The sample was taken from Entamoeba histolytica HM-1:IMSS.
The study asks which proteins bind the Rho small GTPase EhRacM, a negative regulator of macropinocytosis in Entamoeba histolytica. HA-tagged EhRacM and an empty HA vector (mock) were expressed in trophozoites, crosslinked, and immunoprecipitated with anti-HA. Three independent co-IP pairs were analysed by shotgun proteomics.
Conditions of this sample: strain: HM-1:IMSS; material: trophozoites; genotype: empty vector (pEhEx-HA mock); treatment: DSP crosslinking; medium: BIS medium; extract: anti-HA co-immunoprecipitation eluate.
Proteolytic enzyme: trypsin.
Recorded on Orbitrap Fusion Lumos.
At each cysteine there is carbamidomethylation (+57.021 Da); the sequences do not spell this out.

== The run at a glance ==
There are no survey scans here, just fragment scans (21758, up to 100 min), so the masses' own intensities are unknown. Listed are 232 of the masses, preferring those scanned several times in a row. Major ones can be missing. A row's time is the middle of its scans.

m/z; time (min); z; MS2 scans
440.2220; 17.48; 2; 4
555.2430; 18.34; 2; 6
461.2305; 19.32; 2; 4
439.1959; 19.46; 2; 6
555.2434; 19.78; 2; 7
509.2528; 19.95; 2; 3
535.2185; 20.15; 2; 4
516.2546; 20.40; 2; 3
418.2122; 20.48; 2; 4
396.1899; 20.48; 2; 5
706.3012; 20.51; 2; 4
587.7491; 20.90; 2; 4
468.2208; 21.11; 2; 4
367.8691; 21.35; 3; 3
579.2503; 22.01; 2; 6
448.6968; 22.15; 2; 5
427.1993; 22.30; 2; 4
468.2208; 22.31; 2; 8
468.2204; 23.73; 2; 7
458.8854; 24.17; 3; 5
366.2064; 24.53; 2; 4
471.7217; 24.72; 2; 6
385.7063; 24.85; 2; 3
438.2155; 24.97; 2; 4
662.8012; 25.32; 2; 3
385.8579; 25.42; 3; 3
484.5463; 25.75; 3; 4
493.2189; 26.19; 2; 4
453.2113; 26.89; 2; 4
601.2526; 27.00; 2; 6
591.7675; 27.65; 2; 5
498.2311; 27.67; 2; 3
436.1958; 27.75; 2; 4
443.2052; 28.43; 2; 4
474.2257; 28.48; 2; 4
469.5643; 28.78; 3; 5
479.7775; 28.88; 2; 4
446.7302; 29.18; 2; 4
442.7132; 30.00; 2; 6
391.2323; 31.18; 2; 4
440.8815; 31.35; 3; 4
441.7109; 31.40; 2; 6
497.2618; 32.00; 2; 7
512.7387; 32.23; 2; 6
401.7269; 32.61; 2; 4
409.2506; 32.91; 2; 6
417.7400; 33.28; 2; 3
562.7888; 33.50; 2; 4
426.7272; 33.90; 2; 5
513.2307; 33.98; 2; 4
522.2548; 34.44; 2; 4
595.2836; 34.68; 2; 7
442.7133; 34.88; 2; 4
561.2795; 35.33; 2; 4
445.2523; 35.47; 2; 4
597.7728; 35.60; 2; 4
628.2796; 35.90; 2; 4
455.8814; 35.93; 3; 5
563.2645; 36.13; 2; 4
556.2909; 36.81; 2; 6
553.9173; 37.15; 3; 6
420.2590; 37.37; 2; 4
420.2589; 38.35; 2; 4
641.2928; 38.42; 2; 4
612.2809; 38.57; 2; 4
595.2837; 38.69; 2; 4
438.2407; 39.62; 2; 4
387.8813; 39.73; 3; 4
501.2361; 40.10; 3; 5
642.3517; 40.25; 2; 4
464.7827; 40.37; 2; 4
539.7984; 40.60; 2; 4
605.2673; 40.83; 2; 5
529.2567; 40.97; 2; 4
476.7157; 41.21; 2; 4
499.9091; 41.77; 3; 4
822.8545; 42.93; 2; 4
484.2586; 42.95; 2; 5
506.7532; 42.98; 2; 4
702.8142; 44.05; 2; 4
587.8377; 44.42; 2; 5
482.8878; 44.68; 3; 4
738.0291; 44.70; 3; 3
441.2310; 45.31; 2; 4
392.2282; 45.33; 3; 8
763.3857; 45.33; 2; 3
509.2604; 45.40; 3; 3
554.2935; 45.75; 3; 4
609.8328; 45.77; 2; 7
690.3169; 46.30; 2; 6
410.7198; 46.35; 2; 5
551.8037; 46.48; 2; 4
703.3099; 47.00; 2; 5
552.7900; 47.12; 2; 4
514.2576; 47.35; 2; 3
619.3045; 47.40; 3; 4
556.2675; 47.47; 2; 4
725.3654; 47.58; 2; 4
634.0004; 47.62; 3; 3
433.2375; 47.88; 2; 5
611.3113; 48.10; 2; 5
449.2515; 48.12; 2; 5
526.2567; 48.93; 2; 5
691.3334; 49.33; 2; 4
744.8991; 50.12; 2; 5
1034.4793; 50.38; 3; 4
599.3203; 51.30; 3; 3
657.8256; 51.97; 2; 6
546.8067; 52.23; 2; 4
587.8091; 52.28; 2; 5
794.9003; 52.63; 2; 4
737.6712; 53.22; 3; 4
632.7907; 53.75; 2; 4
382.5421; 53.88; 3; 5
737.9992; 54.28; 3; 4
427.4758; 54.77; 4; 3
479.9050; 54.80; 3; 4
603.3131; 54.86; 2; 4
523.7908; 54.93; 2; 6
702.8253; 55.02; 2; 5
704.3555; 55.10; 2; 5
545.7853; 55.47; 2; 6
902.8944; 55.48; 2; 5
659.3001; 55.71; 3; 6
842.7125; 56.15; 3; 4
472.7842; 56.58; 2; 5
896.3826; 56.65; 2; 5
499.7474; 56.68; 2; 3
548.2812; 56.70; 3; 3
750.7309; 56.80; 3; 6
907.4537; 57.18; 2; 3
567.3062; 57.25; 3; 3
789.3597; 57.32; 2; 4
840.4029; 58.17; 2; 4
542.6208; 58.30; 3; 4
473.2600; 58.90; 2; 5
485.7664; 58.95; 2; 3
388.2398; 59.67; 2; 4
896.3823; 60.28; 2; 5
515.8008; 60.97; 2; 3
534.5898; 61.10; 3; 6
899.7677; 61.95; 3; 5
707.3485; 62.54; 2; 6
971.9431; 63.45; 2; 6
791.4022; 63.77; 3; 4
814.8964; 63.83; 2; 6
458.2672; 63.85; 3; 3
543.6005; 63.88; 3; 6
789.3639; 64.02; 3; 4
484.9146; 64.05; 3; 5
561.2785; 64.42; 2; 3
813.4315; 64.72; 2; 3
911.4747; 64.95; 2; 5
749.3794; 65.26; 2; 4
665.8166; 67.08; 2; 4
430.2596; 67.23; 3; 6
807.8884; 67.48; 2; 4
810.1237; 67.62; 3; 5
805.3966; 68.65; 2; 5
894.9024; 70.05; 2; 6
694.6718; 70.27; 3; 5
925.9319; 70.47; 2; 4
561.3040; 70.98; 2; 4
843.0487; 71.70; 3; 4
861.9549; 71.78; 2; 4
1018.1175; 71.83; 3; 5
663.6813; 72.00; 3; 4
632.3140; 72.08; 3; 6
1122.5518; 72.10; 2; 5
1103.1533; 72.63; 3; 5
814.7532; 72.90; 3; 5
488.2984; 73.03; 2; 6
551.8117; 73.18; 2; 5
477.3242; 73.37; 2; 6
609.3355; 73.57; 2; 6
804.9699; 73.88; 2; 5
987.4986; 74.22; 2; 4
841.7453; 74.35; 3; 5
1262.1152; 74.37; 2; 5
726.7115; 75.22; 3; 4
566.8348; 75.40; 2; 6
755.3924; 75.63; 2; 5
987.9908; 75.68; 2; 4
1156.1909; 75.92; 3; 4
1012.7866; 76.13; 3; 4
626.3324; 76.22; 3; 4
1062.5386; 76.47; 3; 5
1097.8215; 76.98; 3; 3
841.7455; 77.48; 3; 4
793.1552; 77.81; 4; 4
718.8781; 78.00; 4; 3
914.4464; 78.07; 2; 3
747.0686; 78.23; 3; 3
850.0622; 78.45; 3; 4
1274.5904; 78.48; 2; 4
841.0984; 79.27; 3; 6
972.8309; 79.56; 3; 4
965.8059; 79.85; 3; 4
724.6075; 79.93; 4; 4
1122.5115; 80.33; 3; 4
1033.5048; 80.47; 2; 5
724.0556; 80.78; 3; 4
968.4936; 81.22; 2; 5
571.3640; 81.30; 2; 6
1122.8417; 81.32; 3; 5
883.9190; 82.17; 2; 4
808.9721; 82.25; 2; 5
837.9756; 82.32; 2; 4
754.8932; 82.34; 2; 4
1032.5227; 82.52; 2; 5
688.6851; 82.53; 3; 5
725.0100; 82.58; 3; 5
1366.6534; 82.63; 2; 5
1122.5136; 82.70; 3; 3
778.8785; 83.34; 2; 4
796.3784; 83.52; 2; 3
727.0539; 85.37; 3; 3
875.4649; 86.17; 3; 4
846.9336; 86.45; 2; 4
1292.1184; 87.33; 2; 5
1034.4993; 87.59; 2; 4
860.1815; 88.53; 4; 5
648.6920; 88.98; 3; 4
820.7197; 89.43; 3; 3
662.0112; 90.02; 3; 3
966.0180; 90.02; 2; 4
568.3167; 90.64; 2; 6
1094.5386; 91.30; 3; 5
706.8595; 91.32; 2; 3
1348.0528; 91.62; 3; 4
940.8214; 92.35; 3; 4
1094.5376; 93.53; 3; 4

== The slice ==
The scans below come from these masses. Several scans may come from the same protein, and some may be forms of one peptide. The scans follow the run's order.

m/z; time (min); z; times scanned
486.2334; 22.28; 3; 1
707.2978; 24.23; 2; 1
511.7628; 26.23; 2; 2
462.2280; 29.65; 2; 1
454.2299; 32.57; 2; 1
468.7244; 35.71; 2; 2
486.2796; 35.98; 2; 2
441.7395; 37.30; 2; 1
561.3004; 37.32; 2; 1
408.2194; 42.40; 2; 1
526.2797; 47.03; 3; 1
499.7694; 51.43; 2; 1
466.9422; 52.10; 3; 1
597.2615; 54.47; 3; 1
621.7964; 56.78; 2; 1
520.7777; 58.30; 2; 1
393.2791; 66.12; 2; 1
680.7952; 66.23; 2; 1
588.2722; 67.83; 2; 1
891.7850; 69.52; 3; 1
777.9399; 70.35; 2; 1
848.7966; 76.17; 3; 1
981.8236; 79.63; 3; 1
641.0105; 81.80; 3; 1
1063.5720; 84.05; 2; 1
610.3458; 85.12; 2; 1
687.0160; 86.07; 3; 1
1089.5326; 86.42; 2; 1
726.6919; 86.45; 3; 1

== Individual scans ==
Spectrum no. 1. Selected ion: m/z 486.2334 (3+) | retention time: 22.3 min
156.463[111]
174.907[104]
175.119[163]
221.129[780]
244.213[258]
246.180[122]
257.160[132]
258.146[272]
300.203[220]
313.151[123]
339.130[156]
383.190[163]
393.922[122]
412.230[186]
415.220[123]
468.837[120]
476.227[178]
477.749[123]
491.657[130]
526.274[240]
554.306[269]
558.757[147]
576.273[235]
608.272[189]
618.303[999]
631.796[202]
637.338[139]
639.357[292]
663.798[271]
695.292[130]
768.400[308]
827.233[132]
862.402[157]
Interpretation: IQDGM(ox)QEINHQK, probability 0.90
Interpreted peaks:
- 412.230: y3
- 526.274: y4
- 639.357: y5
- 768.400: y6
- 608.272: y10++
- 257.160: y2-H2O
- 258.146: y2-NH3
- 576.273: y10-CH4SO++

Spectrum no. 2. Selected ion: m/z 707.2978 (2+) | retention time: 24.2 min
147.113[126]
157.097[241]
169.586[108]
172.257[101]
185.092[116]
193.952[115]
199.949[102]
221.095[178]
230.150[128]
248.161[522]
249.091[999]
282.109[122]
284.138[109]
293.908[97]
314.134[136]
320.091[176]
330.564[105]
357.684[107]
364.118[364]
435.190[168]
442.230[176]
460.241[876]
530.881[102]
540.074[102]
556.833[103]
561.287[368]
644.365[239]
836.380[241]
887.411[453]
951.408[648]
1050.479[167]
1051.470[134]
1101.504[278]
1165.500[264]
Interpretation: M(ox)TDVDQM(ox)TPDTK, probability 0.99
Interpreted peaks:
- 147.113: y1
- 248.161: y2
- 460.241: y4
- 561.287: y5
- 836.380: y7
- 951.408: y8
- 1050.479: y9
- 1165.500: y10
- 249.091: b2
- 364.118: b3
- 230.150: y2-H2O
- 442.230: y4-H2O
- 887.411: y8-CH4SO
- 1101.504: y10-CH4SO
- 185.092: b2-CH4SO
- 221.095: a2
- 314.134: int TPD

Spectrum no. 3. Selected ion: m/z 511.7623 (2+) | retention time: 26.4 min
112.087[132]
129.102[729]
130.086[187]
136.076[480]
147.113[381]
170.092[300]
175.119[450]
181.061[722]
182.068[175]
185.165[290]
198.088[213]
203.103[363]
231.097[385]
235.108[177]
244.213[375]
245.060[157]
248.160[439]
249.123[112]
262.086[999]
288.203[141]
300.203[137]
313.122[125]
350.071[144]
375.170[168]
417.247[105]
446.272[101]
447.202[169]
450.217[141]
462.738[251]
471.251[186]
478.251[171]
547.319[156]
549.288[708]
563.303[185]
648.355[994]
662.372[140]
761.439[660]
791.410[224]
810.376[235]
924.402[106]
Interpretation: NM(ox)IVATETK, probability 0.99
Interpreted peaks:
- 147.113: y1
- 248.160: y2
- 478.251: y4
- 549.288: y5
- 648.355: y6
- 761.439: y7
- 262.086: b2
- 375.170: b3
- 129.102: y1-H2O
- 130.086: y1-NH3
- 198.088: b2-CH4SO
- 245.060: b2-NH3

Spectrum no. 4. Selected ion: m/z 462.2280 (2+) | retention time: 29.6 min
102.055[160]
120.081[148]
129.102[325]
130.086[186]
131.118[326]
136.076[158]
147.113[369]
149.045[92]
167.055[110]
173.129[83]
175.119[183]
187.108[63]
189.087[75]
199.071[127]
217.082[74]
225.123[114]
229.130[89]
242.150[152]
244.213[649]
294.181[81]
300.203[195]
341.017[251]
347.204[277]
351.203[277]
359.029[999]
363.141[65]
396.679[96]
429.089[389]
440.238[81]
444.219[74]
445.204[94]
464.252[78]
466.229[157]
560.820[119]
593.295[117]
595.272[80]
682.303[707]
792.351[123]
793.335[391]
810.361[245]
Interpretation: IQSEDGFK, probability 0.99
Interpreted peaks:
- 147.113: y1
- 294.181: y2
- 351.203: y3
- 466.229: y4
- 595.272: y5
- 682.303: y6
- 810.361: y7
- 242.150: b2
- 129.102: y1-H2O
- 130.086: y1-NH3
- 792.351: y7-H2O
- 793.335: y7-NH3
- 396.679: y7-H2O++
- 225.123: b2-NH3
- 102.055: E immonium
- 120.081: F immonium

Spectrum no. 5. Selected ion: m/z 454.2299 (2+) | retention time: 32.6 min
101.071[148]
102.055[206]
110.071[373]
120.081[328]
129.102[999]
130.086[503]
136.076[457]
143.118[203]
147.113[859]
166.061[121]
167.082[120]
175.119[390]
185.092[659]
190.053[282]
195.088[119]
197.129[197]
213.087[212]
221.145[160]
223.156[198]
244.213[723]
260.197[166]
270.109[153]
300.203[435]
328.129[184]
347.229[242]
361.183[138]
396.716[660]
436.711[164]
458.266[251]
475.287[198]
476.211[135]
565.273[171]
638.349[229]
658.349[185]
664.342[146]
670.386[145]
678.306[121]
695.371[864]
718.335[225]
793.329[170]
Interpretation: DPGYQSIK, probability 0.99
Interpreted peaks:
- 147.113: y1
- 260.197: y2
- 347.229: y3
- 475.287: y4
- 638.349: y5
- 695.371: y6
- 396.716: y7++
- 213.087: b2
- 270.109: b3
- 129.102: y1-H2O
- 130.086: y1-NH3
- 458.266: y4-NH3
- 185.092: a2
- 101.071: Q immonium
- 136.076: Y immonium

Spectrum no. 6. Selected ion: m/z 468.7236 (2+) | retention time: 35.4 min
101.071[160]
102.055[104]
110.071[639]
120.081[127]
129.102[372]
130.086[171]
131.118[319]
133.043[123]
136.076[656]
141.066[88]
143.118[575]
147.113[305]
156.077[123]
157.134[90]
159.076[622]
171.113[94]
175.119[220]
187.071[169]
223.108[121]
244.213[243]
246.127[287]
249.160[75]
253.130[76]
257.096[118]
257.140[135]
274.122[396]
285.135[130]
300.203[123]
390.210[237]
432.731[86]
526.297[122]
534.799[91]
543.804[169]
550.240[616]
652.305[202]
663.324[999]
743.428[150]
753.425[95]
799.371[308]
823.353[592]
Interpretation: ICLCGTGR, probability 0.99
Interpreted peaks:
- 175.119: y1
- 390.210: y4
- 550.240: y5
- 663.324: y6
- 823.353: y7
- 274.122: b2
- 246.127: a2
- 133.043: C(cam) immonium

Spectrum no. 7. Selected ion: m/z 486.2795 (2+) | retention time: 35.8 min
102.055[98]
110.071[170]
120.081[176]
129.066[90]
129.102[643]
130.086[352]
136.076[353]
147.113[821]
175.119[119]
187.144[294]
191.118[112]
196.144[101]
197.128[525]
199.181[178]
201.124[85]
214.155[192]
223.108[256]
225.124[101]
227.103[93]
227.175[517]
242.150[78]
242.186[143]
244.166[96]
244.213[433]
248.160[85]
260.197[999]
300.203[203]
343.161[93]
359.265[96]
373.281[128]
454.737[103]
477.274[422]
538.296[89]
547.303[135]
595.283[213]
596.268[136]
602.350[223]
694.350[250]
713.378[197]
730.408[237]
Interpretation: QLQNEVIK, probability 0.95
Interpreted peaks:
- 147.113: y1
- 260.197: y2
- 359.265: y3
- 602.350: y5
- 730.408: y6
- 242.150: b2
- 129.102: y1-H2O
- 130.086: y1-NH3
- 242.186: y2-H2O
- 713.378: y6-NH3
- 225.124: b2-NH3
- 595.283: b5-H2O
- 596.268: b5-NH3
- 694.350: b6-H2O
- 214.155: a2
- 477.274: prec-H2O++
- 343.161: int NEV
- 102.055: E immonium

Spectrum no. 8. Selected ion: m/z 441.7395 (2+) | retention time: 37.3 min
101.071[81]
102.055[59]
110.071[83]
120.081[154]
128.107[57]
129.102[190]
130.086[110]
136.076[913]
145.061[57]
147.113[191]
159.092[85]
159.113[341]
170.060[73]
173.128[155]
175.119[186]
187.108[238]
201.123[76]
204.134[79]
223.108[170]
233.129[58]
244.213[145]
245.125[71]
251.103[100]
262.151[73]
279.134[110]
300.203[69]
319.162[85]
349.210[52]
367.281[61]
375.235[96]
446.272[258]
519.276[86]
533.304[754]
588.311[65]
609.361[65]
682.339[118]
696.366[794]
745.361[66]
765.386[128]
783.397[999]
Interpretation: VSYSALSR, probability 0.99
Interpreted peaks:
- 175.119: y1
- 262.151: y2
- 375.235: y3
- 446.272: y4
- 533.304: y5
- 696.366: y6
- 783.397: y7
- 187.108: b2
- 245.125: y2-NH3
- 765.386: y7-H2O
- 159.113: a2
- 173.128: int LS-CO
- 201.123: int LS
- 223.108: int SY-CO
- 251.103: int SY
- 136.076: Y immonium

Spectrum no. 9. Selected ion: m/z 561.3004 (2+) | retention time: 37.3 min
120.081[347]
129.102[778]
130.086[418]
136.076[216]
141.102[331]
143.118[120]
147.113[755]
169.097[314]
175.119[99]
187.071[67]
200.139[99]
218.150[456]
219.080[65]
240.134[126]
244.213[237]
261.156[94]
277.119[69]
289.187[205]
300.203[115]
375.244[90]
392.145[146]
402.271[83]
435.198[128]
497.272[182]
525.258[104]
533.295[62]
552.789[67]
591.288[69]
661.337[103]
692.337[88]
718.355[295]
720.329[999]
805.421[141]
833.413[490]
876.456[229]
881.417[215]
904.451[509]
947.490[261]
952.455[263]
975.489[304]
Interpretation: RYDVGEIAAK, probability 0.99
Interpreted peaks:
- 147.113: y1
- 218.150: y2
- 289.187: y3
- 402.271: y4
- 435.198: b3
- 591.288: b5
- 720.329: b6
- 833.413: b7
- 904.451: b8
- 975.489: b9
- 129.102: y1-H2O
- 130.086: y1-NH3
- 200.139: y2-H2O
- 947.490: y9-H2O
- 692.337: a6
- 805.421: a7
- 876.456: a8
- 552.789: prec-NH3++
- 187.071: int GE
- 136.076: Y immonium

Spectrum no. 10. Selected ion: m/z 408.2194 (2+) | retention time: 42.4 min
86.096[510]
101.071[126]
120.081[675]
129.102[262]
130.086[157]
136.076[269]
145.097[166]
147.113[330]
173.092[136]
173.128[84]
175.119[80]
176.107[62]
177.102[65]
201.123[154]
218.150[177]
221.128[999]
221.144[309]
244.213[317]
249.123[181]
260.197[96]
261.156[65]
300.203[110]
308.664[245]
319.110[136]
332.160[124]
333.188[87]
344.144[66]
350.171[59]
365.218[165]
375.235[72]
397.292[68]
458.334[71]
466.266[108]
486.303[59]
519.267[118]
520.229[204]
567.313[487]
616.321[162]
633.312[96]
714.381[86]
Interpretation: TFTTFAK, probability 0.99
Interpreted peaks:
- 147.113: y1
- 218.150: y2
- 365.218: y3
- 466.266: y4
- 567.313: y5
- 714.381: y6
- 249.123: b2
- 350.171: b3
- 129.102: y1-H2O
- 130.086: y1-NH3
- 201.123: y2-NH3
- 332.160: b3-H2O
- 221.128: a2
- 120.081: F immonium

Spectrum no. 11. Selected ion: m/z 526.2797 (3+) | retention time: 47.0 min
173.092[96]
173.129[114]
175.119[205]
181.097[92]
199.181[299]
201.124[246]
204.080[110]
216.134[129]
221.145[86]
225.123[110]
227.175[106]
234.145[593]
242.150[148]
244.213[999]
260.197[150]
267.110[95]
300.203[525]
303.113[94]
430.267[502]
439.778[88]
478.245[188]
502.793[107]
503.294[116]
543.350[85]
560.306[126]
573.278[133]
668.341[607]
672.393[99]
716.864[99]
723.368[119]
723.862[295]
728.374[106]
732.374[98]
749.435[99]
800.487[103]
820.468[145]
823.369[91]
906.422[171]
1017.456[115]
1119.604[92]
Relative to scan 4, this peptide measures about 653.38 Da heavier. Recurring here: scan 4's b2. Shifted by that mass: scan 4's y1 to 800.487 (y7 here), y4 to 1119.604 (y10 here).
Interpretation: IQSEDGFKEIPVSK, probability 0.99
Interpreted peaks:
- 234.145: y2
- 430.267: y4
- 543.350: y5
- 672.393: y6
- 800.487: y7
- 502.793: y9++
- 1119.604: y10
- 560.306: y10++
- 668.341: y12++
- 732.374: y13++
- 242.150: b2
- 216.134: y2-H2O
- 723.368: y13-H2O++
- 723.862: y13-NH3++
- 225.123: b2-NH3
- 1017.456: b9-NH3
- 503.294: y9++ 13C

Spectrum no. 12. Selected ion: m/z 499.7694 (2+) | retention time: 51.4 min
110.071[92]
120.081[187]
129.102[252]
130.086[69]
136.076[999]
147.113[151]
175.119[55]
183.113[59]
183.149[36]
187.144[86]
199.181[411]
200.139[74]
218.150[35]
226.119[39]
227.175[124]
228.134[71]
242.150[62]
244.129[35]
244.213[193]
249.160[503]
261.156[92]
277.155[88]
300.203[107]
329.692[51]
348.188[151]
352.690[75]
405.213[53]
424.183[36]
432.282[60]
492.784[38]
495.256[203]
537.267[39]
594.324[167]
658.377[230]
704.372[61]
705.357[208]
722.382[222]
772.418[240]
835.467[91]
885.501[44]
Interpretation: YLQVFSNK, probability 0.99
Interpreted peaks:
- 147.113: y1
- 261.156: y2
- 348.188: y3
- 495.256: y4
- 594.324: y5
- 722.382: y6
- 835.467: y7
- 277.155: b2
- 405.213: b3
- 129.102: y1-H2O
- 130.086: y1-NH3
- 244.129: y2-NH3
- 704.372: y6-H2O
- 705.357: y6-NH3
- 352.690: y6-H2O++
- 249.160: a2
- 200.139: int QV-CO
- 228.134: int QV
- 242.150: int LQ
- 120.081: F immonium
- 136.076: Y immonium

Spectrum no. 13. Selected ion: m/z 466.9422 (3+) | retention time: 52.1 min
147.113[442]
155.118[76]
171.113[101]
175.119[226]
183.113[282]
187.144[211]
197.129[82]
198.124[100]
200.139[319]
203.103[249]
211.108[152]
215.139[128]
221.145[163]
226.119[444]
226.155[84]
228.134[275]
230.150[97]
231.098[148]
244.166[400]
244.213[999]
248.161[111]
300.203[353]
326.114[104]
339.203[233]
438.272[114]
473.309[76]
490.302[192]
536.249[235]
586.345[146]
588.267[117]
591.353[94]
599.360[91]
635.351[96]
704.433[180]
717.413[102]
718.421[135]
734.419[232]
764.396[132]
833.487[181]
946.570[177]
Interpretation: INPQLVFNTKPK, probability 0.99
Interpreted peaks:
- 147.113: y1
- 244.166: y2
- 473.309: y4
- 734.419: y6
- 833.487: y7
- 946.570: y8
- 586.345: y10++
- 228.134: b2
- 226.155: y2-H2O
- 211.108: b2-NH3
- 200.139: a2
- 339.203: int PQL
- 438.272: int PQLV

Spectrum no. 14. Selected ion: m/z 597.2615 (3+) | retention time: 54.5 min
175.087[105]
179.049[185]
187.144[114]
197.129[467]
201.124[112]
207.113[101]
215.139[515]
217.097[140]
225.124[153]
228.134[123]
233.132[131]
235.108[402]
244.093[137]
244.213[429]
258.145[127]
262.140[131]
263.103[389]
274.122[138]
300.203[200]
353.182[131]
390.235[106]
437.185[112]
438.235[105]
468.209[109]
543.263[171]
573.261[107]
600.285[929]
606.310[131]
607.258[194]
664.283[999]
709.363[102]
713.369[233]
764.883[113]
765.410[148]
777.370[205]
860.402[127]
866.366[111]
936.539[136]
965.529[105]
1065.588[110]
Interpretation: VCQEGYFLESNQCR, probability 0.55
Interpreted peaks:
- 664.283: y5
- 468.209: y11+++
- 866.366: b7-H2O

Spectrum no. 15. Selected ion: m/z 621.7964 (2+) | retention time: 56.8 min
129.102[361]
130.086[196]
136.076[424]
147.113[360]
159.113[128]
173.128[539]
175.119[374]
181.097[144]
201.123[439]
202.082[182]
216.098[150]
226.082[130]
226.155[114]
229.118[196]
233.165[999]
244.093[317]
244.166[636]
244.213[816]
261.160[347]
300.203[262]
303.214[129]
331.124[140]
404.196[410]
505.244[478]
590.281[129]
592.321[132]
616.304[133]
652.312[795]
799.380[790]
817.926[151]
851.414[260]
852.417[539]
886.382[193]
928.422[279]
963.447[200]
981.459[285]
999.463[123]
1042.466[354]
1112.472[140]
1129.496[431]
Interpretation: LSNEFFTCPK, probability 0.99
Interpreted peaks:
- 147.113: y1
- 244.166: y2
- 404.196: y3
- 505.244: y4
- 652.312: y5
- 799.380: y6
- 928.422: y7
- 1042.466: y8
- 1129.496: y9
- 201.123: b2
- 129.102: y1-H2O
- 130.086: y1-NH3
- 226.155: y2-H2O
- 1112.472: y9-NH3
- 173.128: a2
- 202.082: int SN
- 216.098: int NE-CO
- 226.082: int NE-H2O
- 244.093: int NE
- 331.124: int SNE

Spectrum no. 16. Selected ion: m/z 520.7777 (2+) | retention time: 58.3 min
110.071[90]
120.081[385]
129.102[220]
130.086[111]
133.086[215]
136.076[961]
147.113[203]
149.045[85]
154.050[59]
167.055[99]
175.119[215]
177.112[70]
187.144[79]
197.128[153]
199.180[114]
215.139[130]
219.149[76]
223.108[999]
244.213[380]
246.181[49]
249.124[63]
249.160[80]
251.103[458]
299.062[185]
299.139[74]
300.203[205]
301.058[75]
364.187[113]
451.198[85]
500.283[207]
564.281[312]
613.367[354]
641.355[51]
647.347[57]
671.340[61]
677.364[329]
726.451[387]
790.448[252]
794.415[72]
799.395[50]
Interpretation: SYLLLM(ox)ER, probability 0.99
Interpreted peaks:
- 175.119: y1
- 451.198: y3
- 564.281: y4
- 677.364: y5
- 790.448: y6
- 251.103: b2
- 364.187: b3
- 500.283: y4-CH4SO
- 613.367: y5-CH4SO
- 726.451: y6-CH4SO
- 223.108: a2
- 136.076: Y immonium

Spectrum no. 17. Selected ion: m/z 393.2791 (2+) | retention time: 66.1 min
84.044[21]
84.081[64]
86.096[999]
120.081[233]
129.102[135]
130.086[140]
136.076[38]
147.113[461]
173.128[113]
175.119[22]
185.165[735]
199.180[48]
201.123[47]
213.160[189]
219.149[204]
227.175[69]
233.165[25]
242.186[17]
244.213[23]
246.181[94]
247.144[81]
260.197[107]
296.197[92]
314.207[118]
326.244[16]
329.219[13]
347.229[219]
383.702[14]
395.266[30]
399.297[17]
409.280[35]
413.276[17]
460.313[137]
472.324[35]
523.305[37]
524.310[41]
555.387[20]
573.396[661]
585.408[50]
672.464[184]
Interpretation: LVLLSLK, probability 0.95
Interpreted peaks:
- 147.113: y1
- 260.197: y2
- 347.229: y3
- 460.313: y4
- 573.396: y5
- 672.464: y6
- 213.160: b2
- 326.244: b3
- 129.102: y1-H2O
- 130.086: y1-NH3
- 242.186: y2-H2O
- 329.219: y3-H2O
- 555.387: y5-H2O
- 185.165: a2
- 173.128: int LS-CO
- 199.180: int LL-CO
- 201.123: int LS
- 227.175: int LL
- 296.197: int LLS-H2O
- 314.207: int LLS
- 413.276: int VLLS
- 84.081: K-NH3 immonium
- 86.096: L/I immonium

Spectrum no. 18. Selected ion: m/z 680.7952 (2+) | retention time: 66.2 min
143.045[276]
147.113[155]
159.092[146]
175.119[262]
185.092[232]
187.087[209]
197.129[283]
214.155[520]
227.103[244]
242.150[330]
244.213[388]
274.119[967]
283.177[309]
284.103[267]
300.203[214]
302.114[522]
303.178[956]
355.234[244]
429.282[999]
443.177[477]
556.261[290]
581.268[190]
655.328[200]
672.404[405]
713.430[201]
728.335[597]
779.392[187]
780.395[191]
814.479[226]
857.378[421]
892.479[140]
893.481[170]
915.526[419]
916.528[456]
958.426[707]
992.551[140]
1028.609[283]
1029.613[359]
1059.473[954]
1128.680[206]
Interpretation: DWTTEFYDQR, probability 0.99
Interpreted peaks:
- 175.119: y1
- 303.178: y2
- 581.268: y4
- 728.335: y5
- 857.378: y6
- 958.426: y7
- 1059.473: y8
- 302.114: b2
- 284.103: b2-H2O
- 274.119: a2
- 159.092: W immonium
Another precursor seems to contribute: QLLPETDIVITTANVPGKK [z=3] - y1 147.113, b2 242.150, b3 355.234, y4 429.282, y7 713.430, y8 814.479, y9 915.526, y10 1028.609

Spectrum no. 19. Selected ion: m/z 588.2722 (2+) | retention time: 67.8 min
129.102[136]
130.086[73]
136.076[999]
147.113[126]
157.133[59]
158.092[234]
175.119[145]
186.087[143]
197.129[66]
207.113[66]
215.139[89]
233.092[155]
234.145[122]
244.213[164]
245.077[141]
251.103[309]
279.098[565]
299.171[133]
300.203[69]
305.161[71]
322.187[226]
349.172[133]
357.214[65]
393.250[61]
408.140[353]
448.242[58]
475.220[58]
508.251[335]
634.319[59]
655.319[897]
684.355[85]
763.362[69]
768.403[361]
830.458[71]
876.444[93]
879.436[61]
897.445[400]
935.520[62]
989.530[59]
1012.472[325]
Interpretation: YDEIFGEFR, probability 0.99
Interpreted peaks:
- 175.119: y1
- 322.187: y2
- 508.251: y4
- 655.319: y5
- 768.403: y6
- 897.445: y7
- 1012.472: y8
- 279.098: b2
- 408.140: b3
- 158.092: y1-NH3
- 305.161: y2-NH3
- 879.436: y7-H2O
- 251.103: a2
- 245.077: int DE
- 136.076: Y immonium

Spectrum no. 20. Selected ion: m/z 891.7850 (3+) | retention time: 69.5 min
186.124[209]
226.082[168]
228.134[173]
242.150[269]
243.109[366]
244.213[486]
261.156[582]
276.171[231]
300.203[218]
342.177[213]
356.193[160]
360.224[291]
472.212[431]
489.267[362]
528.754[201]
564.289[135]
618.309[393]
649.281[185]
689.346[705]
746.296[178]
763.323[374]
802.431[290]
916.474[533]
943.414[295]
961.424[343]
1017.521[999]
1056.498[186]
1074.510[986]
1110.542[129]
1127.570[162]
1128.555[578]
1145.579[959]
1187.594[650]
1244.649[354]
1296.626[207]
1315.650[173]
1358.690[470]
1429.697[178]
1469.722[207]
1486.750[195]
Interpretation: FKEEDNPTLIQNVQTNLAEEVNK, probability 0.99
Interpreted peaks:
- 261.156: y2
- 360.224: y3
- 489.267: y4
- 618.309: y5
- 689.346: y6
- 802.431: y7
- 916.474: y8
- 1017.521: y9
- 1145.579: y10
- 1244.649: y11
- 1358.690: y12
- 1486.750: y13
- 276.171: b2
- 649.281: b5
- 763.323: b6
- 961.424: b8
- 1074.510: b9
- 1187.594: b10
- 1315.650: b11
- 1429.697: b12
- 1127.570: y10-H2O
- 1128.555: y10-NH3
- 564.289: y10-H2O++
- 1469.722: y13-NH3
- 746.296: b6-NH3
- 943.414: b8-H2O
- 472.212: b8-H2O++
- 1056.498: b9-H2O
- 528.754: b9-H2O++
- 228.134: int VQ
- 242.150: int IQ
- 243.109: int QN
- 342.177: int QNV
- 356.193: int IQN

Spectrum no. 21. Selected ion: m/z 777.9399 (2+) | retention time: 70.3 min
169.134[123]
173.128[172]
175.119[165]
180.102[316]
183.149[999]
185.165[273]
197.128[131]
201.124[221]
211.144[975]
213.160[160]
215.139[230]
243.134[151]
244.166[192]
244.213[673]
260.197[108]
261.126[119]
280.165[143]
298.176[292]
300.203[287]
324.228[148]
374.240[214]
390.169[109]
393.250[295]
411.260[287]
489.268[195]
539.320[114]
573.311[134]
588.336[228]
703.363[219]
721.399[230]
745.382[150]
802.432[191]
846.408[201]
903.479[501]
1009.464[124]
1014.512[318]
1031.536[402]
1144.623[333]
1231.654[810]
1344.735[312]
Interpretation: LPISLQTVDVDNIK, probability 0.99
Interpreted peaks:
- 260.197: y2
- 374.240: y3
- 489.268: y4
- 588.336: y5
- 703.363: y6
- 802.432: y7
- 903.479: y8
- 1031.536: y9
- 1144.623: y10
- 1231.654: y11
- 1344.735: y12
- 721.399: y13++
- 211.144: b2
- 324.228: b3
- 411.260: b4
- 1014.512: y9-NH3
- 393.250: b4-H2O
- 183.149: a2
- 173.128: int IS-CO
- 201.124: int IS
- 280.165: int PIS-H2O
- 298.176: int PIS
- 539.320: int PISLQ

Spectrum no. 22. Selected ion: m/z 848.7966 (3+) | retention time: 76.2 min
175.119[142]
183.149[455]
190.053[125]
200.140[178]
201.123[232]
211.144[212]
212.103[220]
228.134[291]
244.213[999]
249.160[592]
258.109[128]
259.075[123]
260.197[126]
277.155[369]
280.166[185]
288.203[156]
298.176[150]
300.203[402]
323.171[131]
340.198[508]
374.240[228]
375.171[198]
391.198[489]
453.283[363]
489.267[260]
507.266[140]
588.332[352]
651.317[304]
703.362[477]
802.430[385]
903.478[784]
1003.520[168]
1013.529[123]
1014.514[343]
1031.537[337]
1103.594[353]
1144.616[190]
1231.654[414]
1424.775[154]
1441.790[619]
Relative to scan 21, the neutral mass is about 989.50 Da heavier. Recurring here: scan 21's y4, y5, y6, y7, y8, y9, y10 and y11.
Interpretation: YLNLM(ox)PNKLPISLQTVDVDNIK, probability 0.99
Interpreted peaks:
- 260.197: y2
- 374.240: y3
- 489.267: y4
- 588.332: y5
- 703.362: y6
- 802.430: y7
- 903.478: y8
- 1031.537: y9
- 1144.616: y10
- 1231.654: y11
- 1441.790: y13
- 277.155: b2
- 391.198: b3
- 651.317: b5
- 1103.594: b9
- 1013.529: y9-H2O
- 1014.514: y9-NH3
- 507.266: y9-H2O++
- 1424.775: y13-NH3
- 249.160: a2
- 183.149: int LP-CO
- 200.140: int LN-CO
- 201.123: int IS
- 211.144: int LP
- 212.103: int PN
- 228.134: int LN
- 280.166: int PIS-H2O
- 298.176: int PIS
- 340.198: int PNK
- 375.171: int NLM(ox)
- 453.283: int PNKL

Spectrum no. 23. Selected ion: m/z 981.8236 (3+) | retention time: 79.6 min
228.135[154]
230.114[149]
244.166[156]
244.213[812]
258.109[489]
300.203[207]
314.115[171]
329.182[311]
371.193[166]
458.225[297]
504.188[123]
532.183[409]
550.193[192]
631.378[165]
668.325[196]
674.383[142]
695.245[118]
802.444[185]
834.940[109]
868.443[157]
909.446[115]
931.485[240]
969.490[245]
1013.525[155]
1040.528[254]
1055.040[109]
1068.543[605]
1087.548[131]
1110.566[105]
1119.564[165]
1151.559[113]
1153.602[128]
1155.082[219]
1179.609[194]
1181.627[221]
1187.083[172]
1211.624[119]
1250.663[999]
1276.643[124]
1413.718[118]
Interpretation: TVQELAEM(ox)TQQLNM(ox)LIHEQGTIIDR, probability 0.90
Interpreted peaks:
- 674.383: y6
- 802.444: y7
- 931.485: y8
- 1068.543: y9
- 1181.627: y10
- 834.940: y14++
- 1013.525: y17++
- 1151.559: y19++
- 1187.083: y20++
- 329.182: b3
- 458.225: b4
- 1119.564: y19-CH4SO++
- 1155.082: y20-CH4SO++
- 371.193: int QEL

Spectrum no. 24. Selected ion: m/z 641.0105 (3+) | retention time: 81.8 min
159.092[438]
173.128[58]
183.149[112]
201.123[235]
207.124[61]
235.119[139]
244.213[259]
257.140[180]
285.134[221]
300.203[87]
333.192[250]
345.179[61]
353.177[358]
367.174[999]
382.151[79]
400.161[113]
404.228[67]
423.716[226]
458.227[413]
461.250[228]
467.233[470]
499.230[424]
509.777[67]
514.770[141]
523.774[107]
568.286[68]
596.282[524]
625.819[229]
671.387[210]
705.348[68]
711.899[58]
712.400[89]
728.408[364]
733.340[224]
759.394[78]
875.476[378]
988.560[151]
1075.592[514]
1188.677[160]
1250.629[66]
Interpretation: HFDVPHLSLFGPIGAWK, probability 0.99
Interpreted peaks:
- 333.192: y2
- 404.228: y3
- 461.250: y4
- 671.387: y6
- 728.408: y7
- 875.476: y8
- 988.560: y9
- 1075.592: y10
- 1188.677: y11
- 711.899: y13++
- 285.134: b2
- 400.161: b3
- 499.230: b4
- 596.282: b5
- 733.340: b6
- 367.174: b6++
- 423.716: b7++
- 467.233: b8++
- 523.774: b9++
- 1250.629: b11
- 625.819: b11++
- 759.394: b14++
- 382.151: b3-H2O
- 458.227: b8-H2O++
- 514.770: b9-H2O++
- 257.140: a2
- 568.286: a5
- 705.348: a6
- 173.128: int LS-CO
- 201.123: int LS
- 207.124: int PH-CO
- 235.119: int PH
- 159.092: W immonium
- 712.400: y13++ 13C

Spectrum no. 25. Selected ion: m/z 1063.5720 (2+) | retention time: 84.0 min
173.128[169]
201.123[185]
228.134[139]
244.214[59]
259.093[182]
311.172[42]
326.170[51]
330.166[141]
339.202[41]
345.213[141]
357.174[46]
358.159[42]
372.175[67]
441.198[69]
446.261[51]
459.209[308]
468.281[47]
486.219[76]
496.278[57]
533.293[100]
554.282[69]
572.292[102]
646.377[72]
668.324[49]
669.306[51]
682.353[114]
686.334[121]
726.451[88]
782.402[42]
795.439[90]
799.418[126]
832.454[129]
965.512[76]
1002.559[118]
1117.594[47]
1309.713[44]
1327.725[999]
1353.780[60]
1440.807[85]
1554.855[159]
Interpretation: TVEEINIPIDGIWISTPTK, probability 0.99
Interpreted peaks:
- 345.213: y3
- 446.261: y4
- 533.293: y5
- 646.377: y6
- 832.454: y7
- 1002.559: y9
- 1117.594: y10
- 1327.725: y12
- 1440.807: y13
- 1554.855: y14
- 201.123: b2
- 330.166: b3
- 459.209: b4
- 572.292: b5
- 686.334: b6
- 799.418: b7
- 1309.713: y12-H2O
- 441.198: b4-H2O
- 554.282: b5-H2O
- 668.324: b6-H2O
- 669.306: b6-NH3
- 173.128: a2
- 228.134: int IN
- 259.093: int EE
- 326.170: int PID
- 357.174: int EIN
- 358.159: int VEE
- 372.175: int EEI
- 486.219: int EEIN
- 496.278: int PIDGI
- 682.353: int PIDGIW

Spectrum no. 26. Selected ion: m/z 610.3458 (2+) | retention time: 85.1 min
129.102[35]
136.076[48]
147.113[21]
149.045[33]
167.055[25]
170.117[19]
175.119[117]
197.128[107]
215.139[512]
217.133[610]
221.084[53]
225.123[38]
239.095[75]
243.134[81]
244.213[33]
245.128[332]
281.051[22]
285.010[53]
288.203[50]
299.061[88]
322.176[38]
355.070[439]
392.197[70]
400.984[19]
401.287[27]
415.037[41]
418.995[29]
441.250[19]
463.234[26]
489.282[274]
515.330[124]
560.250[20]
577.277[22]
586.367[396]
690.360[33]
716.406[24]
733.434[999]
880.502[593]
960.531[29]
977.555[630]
Interpretation: ELPFFANIIR, probability 0.99
Interpreted peaks:
- 175.119: y1
- 288.203: y2
- 401.287: y3
- 515.330: y4
- 586.367: y5
- 733.434: y6
- 880.502: y7
- 977.555: y8
- 489.282: y8++
- 243.134: b2
- 716.406: y6-NH3
- 960.531: y8-NH3
- 225.123: b2-H2O
- 322.176: b3-H2O
- 215.139: a2
- 217.133: int PF-CO
- 245.128: int PF
- 392.197: int PFF
- 463.234: int PFFA
- 577.277: int PFFAN
- 690.360: int PFFANI

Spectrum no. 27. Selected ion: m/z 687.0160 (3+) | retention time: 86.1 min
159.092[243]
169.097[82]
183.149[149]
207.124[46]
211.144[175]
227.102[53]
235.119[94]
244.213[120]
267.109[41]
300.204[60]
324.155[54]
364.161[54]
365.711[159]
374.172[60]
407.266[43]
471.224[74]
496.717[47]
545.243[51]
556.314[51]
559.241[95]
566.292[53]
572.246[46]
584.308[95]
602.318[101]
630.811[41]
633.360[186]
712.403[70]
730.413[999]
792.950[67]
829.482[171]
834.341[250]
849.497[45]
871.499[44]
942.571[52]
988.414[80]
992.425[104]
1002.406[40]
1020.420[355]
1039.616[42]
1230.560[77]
Interpretation: AEFHSFDWPLVPPEFLK, probability 0.99
Interpreted peaks:
- 407.266: y3
- 633.360: y5
- 730.413: y6
- 365.711: y6++
- 829.482: y7
- 942.571: y8
- 1039.616: y9
- 572.246: b5
- 834.341: b7
- 1020.420: b8
- 559.241: b9++
- 1230.560: b10
- 712.403: y6-H2O
- 1002.406: b8-H2O
- 992.425: a8
- 183.149: int PL-CO
- 211.144: int PL
- 227.102: int PE
- 324.155: int PPE
- 374.172: int PEF
- 471.224: int PPEF
- 584.308: int PPEFL
- 159.092: W immonium

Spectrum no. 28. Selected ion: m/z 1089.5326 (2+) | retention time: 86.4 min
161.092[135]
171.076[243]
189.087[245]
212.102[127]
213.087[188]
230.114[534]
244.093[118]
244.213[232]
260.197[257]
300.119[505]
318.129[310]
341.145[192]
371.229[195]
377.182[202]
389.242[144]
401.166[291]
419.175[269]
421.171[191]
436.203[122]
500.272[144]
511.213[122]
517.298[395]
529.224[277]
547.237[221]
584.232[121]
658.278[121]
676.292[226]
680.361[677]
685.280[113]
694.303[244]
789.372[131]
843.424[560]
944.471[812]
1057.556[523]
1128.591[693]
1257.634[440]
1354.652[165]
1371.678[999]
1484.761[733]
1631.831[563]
Interpretation: TSETQFLNEALTYYQEIK, probability 0.99
Interpreted peaks:
- 260.197: y2
- 389.242: y3
- 517.298: y4
- 680.361: y5
- 843.424: y6
- 944.471: y7
- 1057.556: y8
- 1128.591: y9
- 1257.634: y10
- 1371.678: y11
- 1484.761: y12
- 1631.831: y13
- 189.087: b2
- 318.129: b3
- 419.175: b4
- 547.237: b5
- 694.303: b6
- 371.229: y3-H2O
- 500.272: y4-NH3
- 1354.652: y11-NH3
- 171.076: b2-H2O
- 300.119: b3-H2O
- 401.166: b4-H2O
- 529.224: b5-H2O
- 676.292: b6-H2O
- 789.372: b7-H2O
- 161.092: a2
- 212.102: int TQ-H2O
- 230.114: int TQ
- 244.093: int NE
- 377.182: int TQF
- 421.171: int YQE
- 584.232: int YYQE

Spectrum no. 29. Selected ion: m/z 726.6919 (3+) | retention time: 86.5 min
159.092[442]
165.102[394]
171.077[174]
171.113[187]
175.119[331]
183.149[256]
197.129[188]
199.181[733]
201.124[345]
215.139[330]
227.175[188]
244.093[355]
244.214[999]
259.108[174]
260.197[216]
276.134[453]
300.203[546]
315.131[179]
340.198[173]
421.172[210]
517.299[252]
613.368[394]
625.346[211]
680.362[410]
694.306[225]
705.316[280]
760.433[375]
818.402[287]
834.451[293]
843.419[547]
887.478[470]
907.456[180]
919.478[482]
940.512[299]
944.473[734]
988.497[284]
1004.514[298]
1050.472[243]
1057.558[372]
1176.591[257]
The same neutral mass as scan 28, in a different charge state and at about the same time. The peaks in common include that scan's b6, y2, y4, y5, y6, y7 and y8.
Interpretation: TSETQFLNEALTYYQEIK, probability 0.90
Interpreted peaks:
- 260.197: y2
- 517.299: y4
- 680.362: y5
- 843.419: y6
- 944.473: y7
- 1057.558: y8
- 694.306: b6
- 1050.472: b9
- 171.077: b2-H2O
- 315.131: int NEA
- 421.172: int YQE

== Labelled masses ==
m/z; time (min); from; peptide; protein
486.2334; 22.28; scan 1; IQDGM(ox)QEINHQK; RhoGAP domain containing protein (C4LV70)
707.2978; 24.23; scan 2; M(ox)TDVDQM(ox)TPDTK; Protein SCAI (C4LVP6)
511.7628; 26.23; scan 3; NM(ox)IVATETK; RhoGAP domain containing protein (C4LV70)
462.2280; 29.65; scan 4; IQSEDGFK; RhoGAP domain containing protein (C4LV70)
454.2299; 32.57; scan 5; DPGYQSIK; Oxidoreductase, putative (C4LVW1)
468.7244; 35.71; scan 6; ICLCGTGR; Oxidoreductase, putative (C4LVW1)
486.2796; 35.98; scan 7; QLQNEVIK; Syntaxin, putative (A0A8U0WPW9)
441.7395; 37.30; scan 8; VSYSALSR; Protein SCAI (C4LVP6)
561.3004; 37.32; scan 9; RYDVGEIAAK; Protein SCAI (C4LVP6)
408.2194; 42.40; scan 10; TFTTFAK; Protein SCAI (C4LVP6)
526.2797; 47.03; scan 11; IQSEDGFKEIPVSK; RhoGAP domain containing protein (C4LV70)
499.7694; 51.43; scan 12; YLQVFSNK; Protein SCAI (C4LVP6)
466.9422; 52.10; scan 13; INPQLVFNTKPK; Protein SCAI (C4LVP6)
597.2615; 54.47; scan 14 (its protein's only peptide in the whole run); VCQEGYFLESNQCR (uncertain); Protein kinase, putative (C4M256), if the peptide is right (rests on one peptide)
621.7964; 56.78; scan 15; LSNEFFTCPK; Protein SCAI (C4LVP6)
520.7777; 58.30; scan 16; SYLLLM(ox)ER; RhoGAP domain containing protein (C4LV70)
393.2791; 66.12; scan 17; LVLLSLK; Protein SCAI (C4LVP6)
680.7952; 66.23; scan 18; DWTTEFYDQR; Syntaxin, putative (A0A8U0WPW9)
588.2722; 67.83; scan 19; YDEIFGEFR; RhoGAP domain containing protein (C4LV70)
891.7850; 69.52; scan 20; FKEEDNPTLIQNVQTNLAEEVNK; Syntaxin, putative (A0A8U0WPW9)
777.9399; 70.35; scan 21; LPISLQTVDVDNIK; RhoGAP domain containing protein (C4LV70)
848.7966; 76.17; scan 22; YLNLM(ox)PNKLPISLQTVDVDNIK; RhoGAP domain containing protein (C4LV70)
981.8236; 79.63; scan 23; TVQELAEM(ox)TQQLNM(ox)LIHEQGTIIDR; Syntaxin, putative (A0A8U0WPW9)
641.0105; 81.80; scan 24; HFDVPHLSLFGPIGAWK; Protein SCAI (C4LVP6)
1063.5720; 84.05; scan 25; TVEEINIPIDGIWISTPTK; Oxidoreductase, putative (C4LVW1)
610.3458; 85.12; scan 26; ELPFFANIIR; Oxidoreductase, putative (C4LVW1)
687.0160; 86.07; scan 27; AEFHSFDWPLVPPEFLK; Oxidoreductase, putative (C4LVW1)
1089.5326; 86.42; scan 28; TSETQFLNEALTYYQEIK; Protein SCAI (C4LVP6)
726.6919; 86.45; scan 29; TSETQFLNEALTYYQEIK; Protein SCAI (C4LVP6)

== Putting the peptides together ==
- Scans 1, 3, 4, 11, 16, 19, 21 and 22: 8 peptides of RhoGAP domain containing protein (EHI_182930, C4LV70). These scans cover residues 691-712, 724-731, 786-794, 801-812, 818-831 and 894-902 of its 934 residues.
- Scans 2, 8, 9, 10, 12, 13, 15, 17, 24, 28 and 29: 10 peptides of Protein SCAI (EHI_186790, C4LVP6). These scans cover residues 53-59, 80-89, 101-118, 211-230, 382-398, 417-424, 443-454, 468-477 and 503-509 of its 559 residues.
- Scans 5, 6, 25, 26 and 27: 5 peptides of Oxidoreductase, putative (EHI_125740, C4LVW1). These scans cover residues 8-15, 56-74, 126-133, 146-162 and 268-277 of its 316 residues.
- Scans 7, 18, 20 and 23: 4 peptides of Syntaxin, putative (EHI_164320, A0A8U0WPW9). These scans cover residues 9-18, 98-105, 109-131 and 199-223 of its 278 residues.